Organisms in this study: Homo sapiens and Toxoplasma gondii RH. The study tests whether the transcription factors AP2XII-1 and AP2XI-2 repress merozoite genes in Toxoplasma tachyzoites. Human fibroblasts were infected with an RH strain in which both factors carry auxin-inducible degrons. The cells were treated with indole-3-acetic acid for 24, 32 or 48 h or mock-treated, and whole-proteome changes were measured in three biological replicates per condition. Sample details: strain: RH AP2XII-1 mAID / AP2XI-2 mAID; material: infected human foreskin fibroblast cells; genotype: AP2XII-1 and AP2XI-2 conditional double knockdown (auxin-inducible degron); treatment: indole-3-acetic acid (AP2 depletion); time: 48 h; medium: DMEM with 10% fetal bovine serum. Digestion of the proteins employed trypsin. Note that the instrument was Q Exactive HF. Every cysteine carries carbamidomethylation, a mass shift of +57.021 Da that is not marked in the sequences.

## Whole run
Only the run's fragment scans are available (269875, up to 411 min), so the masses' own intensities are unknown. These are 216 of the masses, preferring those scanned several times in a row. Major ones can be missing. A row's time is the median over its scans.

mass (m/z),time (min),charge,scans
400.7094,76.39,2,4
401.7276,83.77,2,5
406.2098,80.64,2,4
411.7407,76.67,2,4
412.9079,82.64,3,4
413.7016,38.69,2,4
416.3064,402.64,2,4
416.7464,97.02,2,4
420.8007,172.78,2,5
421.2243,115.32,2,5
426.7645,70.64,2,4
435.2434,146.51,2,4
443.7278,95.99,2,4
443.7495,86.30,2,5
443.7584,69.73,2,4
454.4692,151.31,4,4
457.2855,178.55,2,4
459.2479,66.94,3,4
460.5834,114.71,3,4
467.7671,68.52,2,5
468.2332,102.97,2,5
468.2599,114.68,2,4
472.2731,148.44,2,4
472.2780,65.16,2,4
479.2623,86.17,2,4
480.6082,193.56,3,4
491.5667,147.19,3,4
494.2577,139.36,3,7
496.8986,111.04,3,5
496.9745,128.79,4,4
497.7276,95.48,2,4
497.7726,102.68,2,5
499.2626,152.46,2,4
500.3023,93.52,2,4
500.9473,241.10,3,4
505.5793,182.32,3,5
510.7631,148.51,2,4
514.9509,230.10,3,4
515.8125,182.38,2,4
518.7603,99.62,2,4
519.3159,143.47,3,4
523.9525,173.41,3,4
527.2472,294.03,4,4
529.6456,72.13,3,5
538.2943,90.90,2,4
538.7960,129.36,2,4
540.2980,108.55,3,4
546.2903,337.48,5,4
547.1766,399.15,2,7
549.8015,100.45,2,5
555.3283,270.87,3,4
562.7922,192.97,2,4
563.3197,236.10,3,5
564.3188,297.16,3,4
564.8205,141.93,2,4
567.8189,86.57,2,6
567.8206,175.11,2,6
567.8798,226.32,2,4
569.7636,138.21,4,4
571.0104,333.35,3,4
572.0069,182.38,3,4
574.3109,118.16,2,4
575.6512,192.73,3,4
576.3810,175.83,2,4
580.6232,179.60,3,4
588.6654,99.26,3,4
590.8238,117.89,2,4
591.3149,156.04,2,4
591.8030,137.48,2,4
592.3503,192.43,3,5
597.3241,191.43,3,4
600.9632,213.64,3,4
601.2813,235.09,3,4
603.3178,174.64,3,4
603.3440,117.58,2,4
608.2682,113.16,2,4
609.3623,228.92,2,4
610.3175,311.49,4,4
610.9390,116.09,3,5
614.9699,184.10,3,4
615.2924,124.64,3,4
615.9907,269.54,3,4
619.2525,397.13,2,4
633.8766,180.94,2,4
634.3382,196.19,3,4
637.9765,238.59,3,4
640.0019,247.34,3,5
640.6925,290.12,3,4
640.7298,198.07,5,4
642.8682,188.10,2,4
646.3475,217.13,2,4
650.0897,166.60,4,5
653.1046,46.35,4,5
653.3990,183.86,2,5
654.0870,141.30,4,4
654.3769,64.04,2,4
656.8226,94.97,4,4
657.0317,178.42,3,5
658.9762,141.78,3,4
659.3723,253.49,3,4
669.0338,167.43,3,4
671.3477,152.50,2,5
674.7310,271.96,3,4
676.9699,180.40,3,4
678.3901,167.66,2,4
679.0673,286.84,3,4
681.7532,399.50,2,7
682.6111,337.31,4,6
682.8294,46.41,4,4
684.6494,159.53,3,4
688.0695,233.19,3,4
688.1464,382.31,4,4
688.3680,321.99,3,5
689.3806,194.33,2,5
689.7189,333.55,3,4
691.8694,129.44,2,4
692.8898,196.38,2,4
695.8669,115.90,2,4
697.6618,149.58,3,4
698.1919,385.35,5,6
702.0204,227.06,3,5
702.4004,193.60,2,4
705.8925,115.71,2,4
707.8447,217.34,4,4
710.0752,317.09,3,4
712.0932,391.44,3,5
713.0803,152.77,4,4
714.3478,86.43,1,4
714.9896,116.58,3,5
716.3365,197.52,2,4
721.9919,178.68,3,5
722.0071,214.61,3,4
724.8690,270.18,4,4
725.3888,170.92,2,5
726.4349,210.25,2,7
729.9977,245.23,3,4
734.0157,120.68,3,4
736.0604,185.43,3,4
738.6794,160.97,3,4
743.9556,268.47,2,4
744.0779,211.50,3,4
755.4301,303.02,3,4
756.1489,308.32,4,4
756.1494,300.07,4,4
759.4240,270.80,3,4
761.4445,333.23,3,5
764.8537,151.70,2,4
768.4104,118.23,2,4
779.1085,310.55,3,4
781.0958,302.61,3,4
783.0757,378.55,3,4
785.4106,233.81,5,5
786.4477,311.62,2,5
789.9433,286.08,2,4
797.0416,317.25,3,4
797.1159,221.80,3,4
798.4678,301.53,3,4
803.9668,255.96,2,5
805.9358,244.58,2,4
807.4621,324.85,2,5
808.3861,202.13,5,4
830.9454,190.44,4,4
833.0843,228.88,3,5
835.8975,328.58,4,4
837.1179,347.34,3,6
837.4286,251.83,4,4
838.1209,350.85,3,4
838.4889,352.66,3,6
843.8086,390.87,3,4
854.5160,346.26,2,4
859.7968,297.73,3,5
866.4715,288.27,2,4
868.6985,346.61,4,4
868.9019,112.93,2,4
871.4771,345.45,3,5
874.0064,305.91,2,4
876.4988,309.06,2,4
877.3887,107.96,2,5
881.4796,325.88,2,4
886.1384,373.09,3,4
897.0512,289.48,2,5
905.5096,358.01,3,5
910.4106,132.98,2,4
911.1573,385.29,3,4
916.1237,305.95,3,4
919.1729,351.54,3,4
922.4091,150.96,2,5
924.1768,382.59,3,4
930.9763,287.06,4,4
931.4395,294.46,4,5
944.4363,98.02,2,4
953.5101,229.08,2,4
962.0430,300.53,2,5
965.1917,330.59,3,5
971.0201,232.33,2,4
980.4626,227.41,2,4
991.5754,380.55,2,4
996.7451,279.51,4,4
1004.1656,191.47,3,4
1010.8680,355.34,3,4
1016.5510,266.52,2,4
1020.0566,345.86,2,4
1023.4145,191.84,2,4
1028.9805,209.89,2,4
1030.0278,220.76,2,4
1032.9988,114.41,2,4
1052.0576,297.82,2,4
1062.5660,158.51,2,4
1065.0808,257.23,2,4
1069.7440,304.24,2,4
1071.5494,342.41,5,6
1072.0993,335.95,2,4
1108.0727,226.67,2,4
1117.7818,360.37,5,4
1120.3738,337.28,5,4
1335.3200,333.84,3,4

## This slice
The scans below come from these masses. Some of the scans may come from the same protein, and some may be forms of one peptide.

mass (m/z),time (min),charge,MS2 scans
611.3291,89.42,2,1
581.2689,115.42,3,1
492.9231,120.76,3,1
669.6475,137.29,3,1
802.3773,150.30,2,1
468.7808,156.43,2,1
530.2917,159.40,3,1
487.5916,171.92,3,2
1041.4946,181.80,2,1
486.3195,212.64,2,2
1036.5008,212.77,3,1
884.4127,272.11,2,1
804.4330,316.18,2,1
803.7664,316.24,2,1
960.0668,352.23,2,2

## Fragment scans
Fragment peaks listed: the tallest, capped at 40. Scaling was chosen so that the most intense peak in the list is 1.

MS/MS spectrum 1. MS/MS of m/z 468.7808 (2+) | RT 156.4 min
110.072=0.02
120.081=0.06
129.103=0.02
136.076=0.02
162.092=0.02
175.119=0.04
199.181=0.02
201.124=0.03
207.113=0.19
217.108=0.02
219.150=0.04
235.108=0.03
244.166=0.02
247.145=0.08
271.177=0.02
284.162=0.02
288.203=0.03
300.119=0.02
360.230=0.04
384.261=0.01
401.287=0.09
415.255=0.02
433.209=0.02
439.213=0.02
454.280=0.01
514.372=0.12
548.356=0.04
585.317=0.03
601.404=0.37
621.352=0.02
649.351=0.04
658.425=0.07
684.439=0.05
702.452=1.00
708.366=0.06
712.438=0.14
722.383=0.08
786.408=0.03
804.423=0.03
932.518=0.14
Matched peaks:
175.119  y1
288.203  y2
401.287  y3
514.372  y4
601.404  y5
702.452  y6
235.108  b2
649.351  b6
271.177  y2-NH3
384.261  y3-NH3
684.439  y6-H2O
207.113  a2
201.124  internal SL
415.255  internal TSLL
120.081  imm(F)
Matches:
1. SFTSLLLR [good, 95%]
Source protein: Putative M phase phosphoprotein MPP10 (TGRH88_050890, A0A7J6JWU6, Toxoplasma gondii)

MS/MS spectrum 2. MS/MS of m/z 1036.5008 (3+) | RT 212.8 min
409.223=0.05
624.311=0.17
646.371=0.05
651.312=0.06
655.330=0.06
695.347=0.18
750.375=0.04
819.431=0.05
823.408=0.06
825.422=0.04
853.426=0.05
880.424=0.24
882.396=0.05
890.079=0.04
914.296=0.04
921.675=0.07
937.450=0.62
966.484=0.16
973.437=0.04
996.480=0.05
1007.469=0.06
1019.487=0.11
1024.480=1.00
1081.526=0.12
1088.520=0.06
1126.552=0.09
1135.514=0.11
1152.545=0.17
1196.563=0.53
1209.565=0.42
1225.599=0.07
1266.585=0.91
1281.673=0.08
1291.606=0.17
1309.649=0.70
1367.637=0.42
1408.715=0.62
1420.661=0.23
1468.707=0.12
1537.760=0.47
Matched peaks:
409.223  y3
624.311  y5
695.347  y6
823.408  y7
880.424  y8
937.450  y9
1024.480  y10
1152.545  y11
1209.565  y12
1266.585  y13
1367.637  y14
853.426  b8
1196.563  b11
1309.649  b12
655.330  b12(2+)
1408.715  b13
1537.760  b14
1135.514  y11-NH3
Matches:
1. ALEMTLGHLDDLVETTTGGQSGGQASQAYR at M+1 [firm, 99%]
Source protein: Putative M phase phosphoprotein MPP10 (TGRH88_050890, A0A7J6JWU6, Toxoplasma gondii)

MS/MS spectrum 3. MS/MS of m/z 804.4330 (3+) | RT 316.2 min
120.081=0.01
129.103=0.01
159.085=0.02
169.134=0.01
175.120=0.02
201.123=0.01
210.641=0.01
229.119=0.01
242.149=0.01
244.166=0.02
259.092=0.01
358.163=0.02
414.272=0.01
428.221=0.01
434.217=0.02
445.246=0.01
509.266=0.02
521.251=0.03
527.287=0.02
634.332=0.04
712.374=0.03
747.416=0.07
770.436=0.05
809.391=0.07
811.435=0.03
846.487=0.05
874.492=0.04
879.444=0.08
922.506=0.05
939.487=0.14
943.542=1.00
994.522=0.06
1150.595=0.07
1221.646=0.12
Matched peaks:
175.120  y1
434.217  y4
521.251  y5
634.332  y6
747.416  y7
846.487  y8
943.542  y9
712.374  b9
811.435  b10
939.487  b11
1150.595  b13-NH3
201.123  internal LS
229.119  internal VE
242.149  internal GIA
259.092  internal EE
358.163  internal VEE
Matches:
1. LGGGDGIAAVQVEEAVPVLLSGAMR at M+2 [good, 90%]
Source protein: Putative M phase phosphoprotein MPP10 (TGRH88_050890, A0A7J6JWU6, Toxoplasma gondii)

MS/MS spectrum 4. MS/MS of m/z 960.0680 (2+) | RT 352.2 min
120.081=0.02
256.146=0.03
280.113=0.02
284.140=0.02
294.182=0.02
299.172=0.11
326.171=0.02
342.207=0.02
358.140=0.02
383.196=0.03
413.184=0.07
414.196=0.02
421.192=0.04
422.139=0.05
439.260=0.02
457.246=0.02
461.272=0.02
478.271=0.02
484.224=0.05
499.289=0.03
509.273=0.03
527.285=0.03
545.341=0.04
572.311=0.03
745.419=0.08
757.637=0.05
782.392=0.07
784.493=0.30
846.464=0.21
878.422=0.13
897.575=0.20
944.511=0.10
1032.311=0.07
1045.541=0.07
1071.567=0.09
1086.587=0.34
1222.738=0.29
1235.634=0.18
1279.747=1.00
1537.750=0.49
Matched peaks:
461.272  y5
784.493  y8
897.575  y9
1222.738  y12
1279.747  y13
299.172  b3
527.285  b5
509.273  b5-H2O
499.289  a5
326.171  internal PLD
383.196  internal DIGP
Matches:
1. NALLDIGPLDLPLLGASVK [good, 90%]
Source protein: Putative M phase phosphoprotein MPP10 (TGRH88_050890, A0A7J6JWU6, Toxoplasma gondii)

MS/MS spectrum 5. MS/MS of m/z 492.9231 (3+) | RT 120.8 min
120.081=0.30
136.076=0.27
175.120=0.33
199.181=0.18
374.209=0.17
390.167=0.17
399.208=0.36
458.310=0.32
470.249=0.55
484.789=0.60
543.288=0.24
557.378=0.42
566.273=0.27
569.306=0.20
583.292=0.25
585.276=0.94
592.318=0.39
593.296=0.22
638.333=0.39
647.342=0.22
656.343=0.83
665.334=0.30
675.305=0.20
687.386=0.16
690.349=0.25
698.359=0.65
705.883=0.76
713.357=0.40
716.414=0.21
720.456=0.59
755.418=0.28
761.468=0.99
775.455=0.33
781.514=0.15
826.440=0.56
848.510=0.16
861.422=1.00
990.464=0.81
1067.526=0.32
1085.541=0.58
Matched peaks:
175.120  y1
399.208  y3
470.249  y4
585.276  y5
698.359  y6
861.422  y7
990.464  y8
374.209  b3
1085.541  y9-H2O
199.181  a2
390.167  internal M[+15.9949]LE
136.076  imm(Y)
Matches:
1. LIM[+15.9949]LEYLDASHR [firm, 99%]
Source protein: Uncharacterized protein (BN1205_053950, B9Q154, Toxoplasma gondii)

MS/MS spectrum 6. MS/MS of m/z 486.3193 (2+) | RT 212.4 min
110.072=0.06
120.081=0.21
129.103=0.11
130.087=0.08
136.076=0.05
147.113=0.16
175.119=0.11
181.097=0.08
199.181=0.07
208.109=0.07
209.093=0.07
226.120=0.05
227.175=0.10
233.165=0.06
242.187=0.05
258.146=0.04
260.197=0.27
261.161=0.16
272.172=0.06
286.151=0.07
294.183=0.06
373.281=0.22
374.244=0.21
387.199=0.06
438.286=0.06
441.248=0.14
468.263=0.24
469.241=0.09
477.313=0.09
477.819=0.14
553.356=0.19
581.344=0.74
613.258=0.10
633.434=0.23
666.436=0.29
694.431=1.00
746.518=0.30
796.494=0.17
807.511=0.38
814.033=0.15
Matched peaks:
147.113  y1
260.197  y2
373.281  y3
633.434  y5
746.518  y6
226.120  b2
129.103  y1-H2O
130.087  y1-NH3
242.187  y2-H2O
208.109  b2-H2O
209.093  b2-NH3
468.263  b4-H2O
469.241  b4-NH3
581.344  b5-H2O
694.431  b6-H2O
807.511  b7-H2O
477.313  precursor-H2O(2+)
199.181  internal LL-CO
227.175  internal LL
233.165  internal LF-CO
261.161  internal LF
374.244  internal LFL
120.081  imm(F)
Matches:
1. QPLFLLLK [firm, 98%]
Source protein: Putative M phase phosphoprotein MPP10 (TGRH88_050890, A0A7J6JWU6, Toxoplasma gondii)

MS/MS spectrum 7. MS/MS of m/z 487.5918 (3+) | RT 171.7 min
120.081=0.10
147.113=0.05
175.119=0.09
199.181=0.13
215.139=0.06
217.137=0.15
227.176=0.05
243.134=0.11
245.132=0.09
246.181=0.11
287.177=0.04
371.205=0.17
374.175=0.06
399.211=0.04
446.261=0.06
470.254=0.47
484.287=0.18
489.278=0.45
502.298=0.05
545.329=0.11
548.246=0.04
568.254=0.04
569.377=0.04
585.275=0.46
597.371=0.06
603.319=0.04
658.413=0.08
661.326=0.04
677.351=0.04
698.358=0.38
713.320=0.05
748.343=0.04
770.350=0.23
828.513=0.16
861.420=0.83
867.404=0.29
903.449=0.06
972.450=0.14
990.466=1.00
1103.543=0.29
Against scan 5, this peptide measures about 15.99 Da lighter. Recurring here: scan 5's y1, y3, y5, y6, y7 and y8.
Matched peaks:
175.119  y1
399.211  y3
585.275  y5
698.358  y6
861.420  y7
990.466  y8
1103.543  y9
227.176  b2
972.450  y8-H2O
199.181  a2
215.139  internal LE-CO
217.137  internal IM-CO
243.134  internal LE
245.132  internal IM
374.175  internal MLE
Matches:
1. LIMLEYLDASHR [firm, 99%]
Source protein: Uncharacterized protein (BN1205_053950, B9Q154, Toxoplasma gondii)

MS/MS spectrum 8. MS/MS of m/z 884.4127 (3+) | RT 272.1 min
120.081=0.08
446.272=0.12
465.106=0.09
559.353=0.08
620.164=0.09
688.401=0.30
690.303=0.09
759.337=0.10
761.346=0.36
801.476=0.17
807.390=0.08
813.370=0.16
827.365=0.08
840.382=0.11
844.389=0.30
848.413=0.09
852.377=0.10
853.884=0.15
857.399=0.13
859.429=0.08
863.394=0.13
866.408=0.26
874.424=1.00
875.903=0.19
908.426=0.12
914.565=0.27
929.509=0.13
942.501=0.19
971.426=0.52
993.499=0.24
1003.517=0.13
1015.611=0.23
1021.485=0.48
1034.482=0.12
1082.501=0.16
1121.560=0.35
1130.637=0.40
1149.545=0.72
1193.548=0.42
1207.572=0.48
Matched peaks:
1193.548  y11
690.303  y13(2+)
761.346  y15(2+)
942.501  b8
874.424  b17(2+)
120.081  imm(F)
Matches:
1. NKEDRVVTDAAADASGFFHDAAEGR at M+2 [speculative, 30%]
2. N[+0.9840]KEDRVVTDAAADASGFFHDAAEGR at M+1 [speculative, 10%]
3. another sequence or form [tentative, 60%]
Source protein: Putative M phase phosphoprotein MPP10 (TGRH88_050890, A0A7J6JWU6, Toxoplasma gondii), if the peptide is right

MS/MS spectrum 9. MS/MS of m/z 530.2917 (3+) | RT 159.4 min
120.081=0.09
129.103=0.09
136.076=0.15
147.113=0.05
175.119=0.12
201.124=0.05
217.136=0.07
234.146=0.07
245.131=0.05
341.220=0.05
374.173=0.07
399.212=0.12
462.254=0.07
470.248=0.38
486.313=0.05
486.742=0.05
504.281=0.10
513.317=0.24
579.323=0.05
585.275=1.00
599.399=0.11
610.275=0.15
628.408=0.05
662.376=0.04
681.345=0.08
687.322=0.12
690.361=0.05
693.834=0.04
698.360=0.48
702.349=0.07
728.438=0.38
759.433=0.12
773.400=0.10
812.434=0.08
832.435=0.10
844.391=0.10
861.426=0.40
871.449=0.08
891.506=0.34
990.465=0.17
Relative to scan 7, this peptide measures about 128.10 Da heavier. Shared peaks include that scan's y1, y3, y5, y6, y7 and y8.
Matched peaks:
175.119  y1
399.212  y3
470.248  y4
585.275  y5
698.360  y6
861.426  y7
990.465  y8
486.313  b4
599.399  b5
728.438  b6
891.506  b7
844.391  y7-NH3
217.136  internal IM-CO
245.131  internal IM
374.173  internal MLE
136.076  imm(Y)
Matches:
1. KLIMLEYLDASHR [firm, 99%]
Source protein: Uncharacterized protein (BN1205_053950, B9Q154, Toxoplasma gondii)

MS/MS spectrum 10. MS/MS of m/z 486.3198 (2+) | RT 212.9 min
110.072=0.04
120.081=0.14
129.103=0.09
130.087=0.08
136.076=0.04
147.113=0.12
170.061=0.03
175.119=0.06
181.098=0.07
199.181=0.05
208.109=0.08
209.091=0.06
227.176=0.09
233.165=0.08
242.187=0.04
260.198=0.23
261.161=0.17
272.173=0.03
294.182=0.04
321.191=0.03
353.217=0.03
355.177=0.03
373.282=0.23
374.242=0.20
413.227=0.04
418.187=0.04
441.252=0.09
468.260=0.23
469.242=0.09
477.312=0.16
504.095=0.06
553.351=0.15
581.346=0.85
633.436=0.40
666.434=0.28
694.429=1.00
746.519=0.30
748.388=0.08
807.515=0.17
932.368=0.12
The same precursor as scan 6. The peaks in common include that scan's y1, y2, y3, y5 and y6.
Matched peaks:
147.113  y1
260.198  y2
373.282  y3
633.436  y5
746.519  y6
129.103  y1-H2O
130.087  y1-NH3
242.187  y2-H2O
208.109  b2-H2O
209.091  b2-NH3
321.191  b3-H2O
468.260  b4-H2O
469.242  b4-NH3
581.346  b5-H2O
694.429  b6-H2O
807.515  b7-H2O
477.312  precursor-H2O(2+)
199.181  internal LL-CO
227.176  internal LL
233.165  internal LF-CO
261.161  internal LF
374.242  internal LFL
120.081  imm(F)
Matches:
1. QPLFLLLK [firm, 99%]
Source protein: Putative M phase phosphoprotein MPP10 (TGRH88_050890, A0A7J6JWU6, Toxoplasma gondii)

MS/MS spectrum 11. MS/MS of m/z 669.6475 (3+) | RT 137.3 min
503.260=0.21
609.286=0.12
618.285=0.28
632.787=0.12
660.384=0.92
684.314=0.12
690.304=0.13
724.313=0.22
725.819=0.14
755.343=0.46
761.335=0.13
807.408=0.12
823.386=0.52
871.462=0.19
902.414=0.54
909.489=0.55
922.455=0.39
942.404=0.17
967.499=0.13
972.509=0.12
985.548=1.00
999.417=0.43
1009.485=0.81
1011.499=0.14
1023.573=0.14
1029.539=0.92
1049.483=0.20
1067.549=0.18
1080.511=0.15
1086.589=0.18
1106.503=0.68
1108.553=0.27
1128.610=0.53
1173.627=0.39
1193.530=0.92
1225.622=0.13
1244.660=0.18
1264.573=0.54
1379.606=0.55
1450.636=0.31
Matched peaks:
503.260  y5
618.285  y6
755.343  y7
902.414  y8
1049.483  y9
1106.503  y10
1193.530  y11
1264.573  y12
632.787  y12(2+)
1379.606  y13
690.304  y13(2+)
1450.636  y14
725.819  y14(2+)
761.335  y15(2+)
Matches:
1. VVTDAAADASGFFHDAAEGR [firm, 99%]
Source protein: Putative M phase phosphoprotein MPP10 (TGRH88_050890, A0A7J6JWU6, Toxoplasma gondii)

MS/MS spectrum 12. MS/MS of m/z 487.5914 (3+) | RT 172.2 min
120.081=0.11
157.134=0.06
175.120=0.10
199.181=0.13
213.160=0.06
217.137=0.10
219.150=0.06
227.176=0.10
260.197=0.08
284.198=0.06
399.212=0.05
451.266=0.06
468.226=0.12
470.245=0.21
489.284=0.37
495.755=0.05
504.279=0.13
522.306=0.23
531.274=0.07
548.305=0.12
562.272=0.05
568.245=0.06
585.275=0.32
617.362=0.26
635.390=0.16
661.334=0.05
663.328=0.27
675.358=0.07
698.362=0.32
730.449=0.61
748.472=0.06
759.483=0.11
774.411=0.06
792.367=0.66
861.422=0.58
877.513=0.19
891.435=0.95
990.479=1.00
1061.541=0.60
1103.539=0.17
Same precursor as scan 7. The peaks in common include scan 7's b2, y1, y3, y5, y6, y7, y8 and y9.
Matched peaks:
175.120  y1
399.212  y3
470.245  y4
585.275  y5
698.362  y6
861.422  y7
990.479  y8
1103.539  y9
227.176  b2
568.245  y5-NH3
199.181  a2
Matches:
1. LIMLEYLDASHR [firm, 99%]
Source protein: Uncharacterized protein (BN1205_053950, B9Q154, Toxoplasma gondii)

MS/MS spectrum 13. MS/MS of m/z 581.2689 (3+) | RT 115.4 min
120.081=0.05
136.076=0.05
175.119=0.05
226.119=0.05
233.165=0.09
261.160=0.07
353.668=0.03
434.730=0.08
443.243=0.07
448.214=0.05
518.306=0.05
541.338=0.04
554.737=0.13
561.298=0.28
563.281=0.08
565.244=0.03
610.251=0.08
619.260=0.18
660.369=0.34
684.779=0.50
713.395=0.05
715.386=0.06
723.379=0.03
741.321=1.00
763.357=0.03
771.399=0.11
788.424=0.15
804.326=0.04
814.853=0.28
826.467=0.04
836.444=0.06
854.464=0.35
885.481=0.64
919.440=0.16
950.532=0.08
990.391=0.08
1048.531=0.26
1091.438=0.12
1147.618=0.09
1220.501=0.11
Matched peaks:
175.119  y1
353.668  y5(2+)
554.737  y9(2+)
619.260  y10(2+)
684.779  y11(2+)
741.321  y12(2+)
814.853  y13(2+)
261.160  b2
804.326  y6-NH3
990.391  y8-NH3
1091.438  y9-NH3
610.251  y10-H2O(2+)
233.165  a2
120.081  imm(F)
Matches:
1. LFLMETGEDEMRDR [firm, 99%]
Source protein: Uncharacterized protein (BN1205_053950, B9Q154, Toxoplasma gondii)
Further peaks fit a co-eluting peptide: SPEKGELLPQVLESGR, 3+, precursor 580.32. Ions: y4 448.214, y5 561.298, y6 660.369, y7 788.424, b8 854.464, y8 885.481

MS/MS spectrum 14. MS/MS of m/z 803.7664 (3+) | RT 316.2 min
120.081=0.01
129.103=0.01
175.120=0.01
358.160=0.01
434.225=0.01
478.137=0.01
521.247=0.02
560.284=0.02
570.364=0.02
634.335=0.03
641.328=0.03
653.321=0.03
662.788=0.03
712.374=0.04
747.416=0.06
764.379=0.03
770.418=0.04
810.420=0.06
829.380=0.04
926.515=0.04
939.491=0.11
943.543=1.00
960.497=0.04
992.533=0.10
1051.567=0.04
Matched peaks:
175.120  y1
434.225  y4
521.247  y5
634.335  y6
747.416  y7
943.543  y9
641.328  b8
712.374  b9
939.491  b11
926.515  y9-NH3
358.160  internal VEE
Matches:
1. LGGGDGIAAVQVEEAVPVLLSGAMR [good, 90%]
Source protein: Putative M phase phosphoprotein MPP10 (TGRH88_050890, A0A7J6JWU6, Toxoplasma gondii)

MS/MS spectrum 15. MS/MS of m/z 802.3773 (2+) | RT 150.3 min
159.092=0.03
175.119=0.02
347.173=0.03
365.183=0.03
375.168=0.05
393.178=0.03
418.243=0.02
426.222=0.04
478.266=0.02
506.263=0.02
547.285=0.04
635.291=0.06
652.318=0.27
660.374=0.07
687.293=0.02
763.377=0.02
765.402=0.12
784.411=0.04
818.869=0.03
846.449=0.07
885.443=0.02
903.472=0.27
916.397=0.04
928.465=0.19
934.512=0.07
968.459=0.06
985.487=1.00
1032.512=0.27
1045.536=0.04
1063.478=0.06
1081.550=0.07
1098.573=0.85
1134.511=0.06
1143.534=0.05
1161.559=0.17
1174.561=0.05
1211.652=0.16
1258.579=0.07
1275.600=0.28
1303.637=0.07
Matched peaks:
175.119  y1
418.243  y4
547.285  y5
660.374  y6
846.449  y7
903.472  y8
1032.512  y9
1161.559  y10
1275.600  y11
1258.579  y11-NH3
159.092  imm(W)
Matches:
1. AAWNEEGWLETAAR [firm, 99%]
Source protein: Putative M phase phosphoprotein MPP10 (TGRH88_050890, A0A7J6JWU6, Toxoplasma gondii)
Further peaks fit a co-eluting peptide: ASSFILGYLPEHNR, 2+, precursor 802.42. Ions: b4 393.178, y3 426.222, b5 506.263, y5 652.318, y6 765.402, y7 928.465, y8 985.487, y9 1098.573, y10 1211.652

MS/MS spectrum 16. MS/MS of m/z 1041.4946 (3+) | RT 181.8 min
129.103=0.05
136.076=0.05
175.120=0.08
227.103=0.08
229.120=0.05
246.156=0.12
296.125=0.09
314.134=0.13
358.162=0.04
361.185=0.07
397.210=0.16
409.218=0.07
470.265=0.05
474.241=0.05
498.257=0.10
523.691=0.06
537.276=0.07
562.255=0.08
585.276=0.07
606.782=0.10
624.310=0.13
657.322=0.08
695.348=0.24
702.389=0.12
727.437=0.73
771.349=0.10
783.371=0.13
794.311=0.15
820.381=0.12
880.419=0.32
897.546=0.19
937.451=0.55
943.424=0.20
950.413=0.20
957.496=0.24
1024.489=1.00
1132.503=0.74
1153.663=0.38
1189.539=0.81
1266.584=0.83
Matched peaks:
175.120  y1
409.218  y3
537.276  y4
624.310  y5
695.348  y6
880.419  y8
937.451  y9
1024.489  y10
1266.584  y13
562.255  b5
606.782  b11(2+)
397.210  b4-CH4SO
498.257  b5-CH4SO
657.322  b6-H2O
229.120  internal LD
136.076  imm(Y)
Matches:
1. ALEM[+15.9949]TLGHLDDLVETTTGGQSGGQASQAYR [good, 90%]
Source protein: Putative M phase phosphoprotein MPP10 (TGRH88_050890, A0A7J6JWU6, Toxoplasma gondii)

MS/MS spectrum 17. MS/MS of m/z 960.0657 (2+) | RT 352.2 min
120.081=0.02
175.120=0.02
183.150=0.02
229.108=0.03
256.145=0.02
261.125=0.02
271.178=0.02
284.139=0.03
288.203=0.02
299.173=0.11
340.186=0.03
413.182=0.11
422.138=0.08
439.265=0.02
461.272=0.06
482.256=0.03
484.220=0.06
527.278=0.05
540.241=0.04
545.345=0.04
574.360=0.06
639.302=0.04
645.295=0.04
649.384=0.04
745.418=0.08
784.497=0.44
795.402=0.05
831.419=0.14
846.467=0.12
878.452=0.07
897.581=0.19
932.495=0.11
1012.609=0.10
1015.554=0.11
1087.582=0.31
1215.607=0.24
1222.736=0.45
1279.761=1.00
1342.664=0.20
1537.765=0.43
Same precursor as scan 4 and at about the same time. Recurring here: scan 4's b3, b5, y5, y8, y9, y12 and y13.
Matched peaks:
461.272  y5
574.360  y6
784.497  y8
897.581  y9
1012.609  y10
1222.736  y12
1279.761  y13
299.173  b3
527.278  b5
271.178  a3
Matches:
1. NALLDIGPLDLPLLGASVK [firm, 99%]
Source protein: Putative M phase phosphoprotein MPP10 (TGRH88_050890, A0A7J6JWU6, Toxoplasma gondii)

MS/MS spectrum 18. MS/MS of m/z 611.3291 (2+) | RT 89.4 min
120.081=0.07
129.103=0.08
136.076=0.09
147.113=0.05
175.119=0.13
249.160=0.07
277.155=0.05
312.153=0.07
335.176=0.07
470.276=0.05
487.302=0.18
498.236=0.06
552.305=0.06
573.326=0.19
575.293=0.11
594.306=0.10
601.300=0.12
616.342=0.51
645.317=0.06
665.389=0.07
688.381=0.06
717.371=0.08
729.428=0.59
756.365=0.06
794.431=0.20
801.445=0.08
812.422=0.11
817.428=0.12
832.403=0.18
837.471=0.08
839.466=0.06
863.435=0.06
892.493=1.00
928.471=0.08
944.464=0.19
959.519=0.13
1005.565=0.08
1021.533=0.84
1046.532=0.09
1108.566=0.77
Matched peaks:
175.119  y1
487.302  y4
616.342  y5
729.428  y6
892.493  y7
1021.533  y8
1108.566  y9
470.276  y4-NH3
312.153  b3-H2O
249.160  internal YI-CO
277.155  internal YI
136.076  imm(Y)
Matches:
1. LSEYIENVVR [firm, 99%]
Source protein: Putative M phase phosphoprotein MPP10 (TGRH88_050890, A0A7J6JWU6, Toxoplasma gondii)

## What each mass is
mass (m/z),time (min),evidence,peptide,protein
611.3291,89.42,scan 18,LSEYIENVVR,Putative M phase phosphoprotein MPP10 (A0A7J6JWU6)
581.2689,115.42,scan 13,LFLMETGEDEMRDR,Uncharacterized protein (B9Q154)
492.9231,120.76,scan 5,LIM[+15.9949]LEYLDASHR,Uncharacterized protein (B9Q154)
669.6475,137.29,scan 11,VVTDAAADASGFFHDAAEGR,Putative M phase phosphoprotein MPP10 (A0A7J6JWU6)
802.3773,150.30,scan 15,AAWNEEGWLETAAR,Putative M phase phosphoprotein MPP10 (A0A7J6JWU6)
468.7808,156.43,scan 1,SFTSLLLR,Putative M phase phosphoprotein MPP10 (A0A7J6JWU6)
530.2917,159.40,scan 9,KLIMLEYLDASHR,Uncharacterized protein (B9Q154)
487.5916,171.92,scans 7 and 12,LIMLEYLDASHR,Uncharacterized protein (B9Q154)
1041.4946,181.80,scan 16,ALEM[+15.9949]TLGHLDDLVETTTGGQSGGQASQAYR,Putative M phase phosphoprotein MPP10 (A0A7J6JWU6)
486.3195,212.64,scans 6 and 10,QPLFLLLK,Putative M phase phosphoprotein MPP10 (A0A7J6JWU6)
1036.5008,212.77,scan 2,ALEMTLGHLDDLVETTTGGQSGGQASQAYR at M+1,Putative M phase phosphoprotein MPP10 (A0A7J6JWU6)
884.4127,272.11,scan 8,NKEDRVVTDAAADASGFFHDAAEGR at M+2 (only a guess),"Putative M phase phosphoprotein MPP10 (A0A7J6JWU6), if the peptide is right"
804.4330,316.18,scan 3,LGGGDGIAAVQVEEAVPVLLSGAMR at M+2,Putative M phase phosphoprotein MPP10 (A0A7J6JWU6)
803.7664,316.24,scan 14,LGGGDGIAAVQVEEAVPVLLSGAMR,Putative M phase phosphoprotein MPP10 (A0A7J6JWU6)
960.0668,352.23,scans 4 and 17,NALLDIGPLDLPLLGASVK,Putative M phase phosphoprotein MPP10 (A0A7J6JWU6)

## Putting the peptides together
- Scans 1, 2, 3, 4, 6, 10, 11, 14, 15, 16, 17 and 18: 8 peptides of Putative M phase phosphoprotein MPP10 (TGRH88_050890, A0A7J6JWU6, Toxoplasma gondii). These scans cover residues 37-58, 69-98, 104-111, 211-230, 562-580, 609-618 and 725-749 of its 866 residues. Scan 8 may belong here too.
- Scans 5, 7, 9, 12 and 13: 3 peptides of Uncharacterized protein (BN1205_053950, B9Q154, Toxoplasma gondii). These scans cover residues 141-153 and 158-171 of its 201 residues.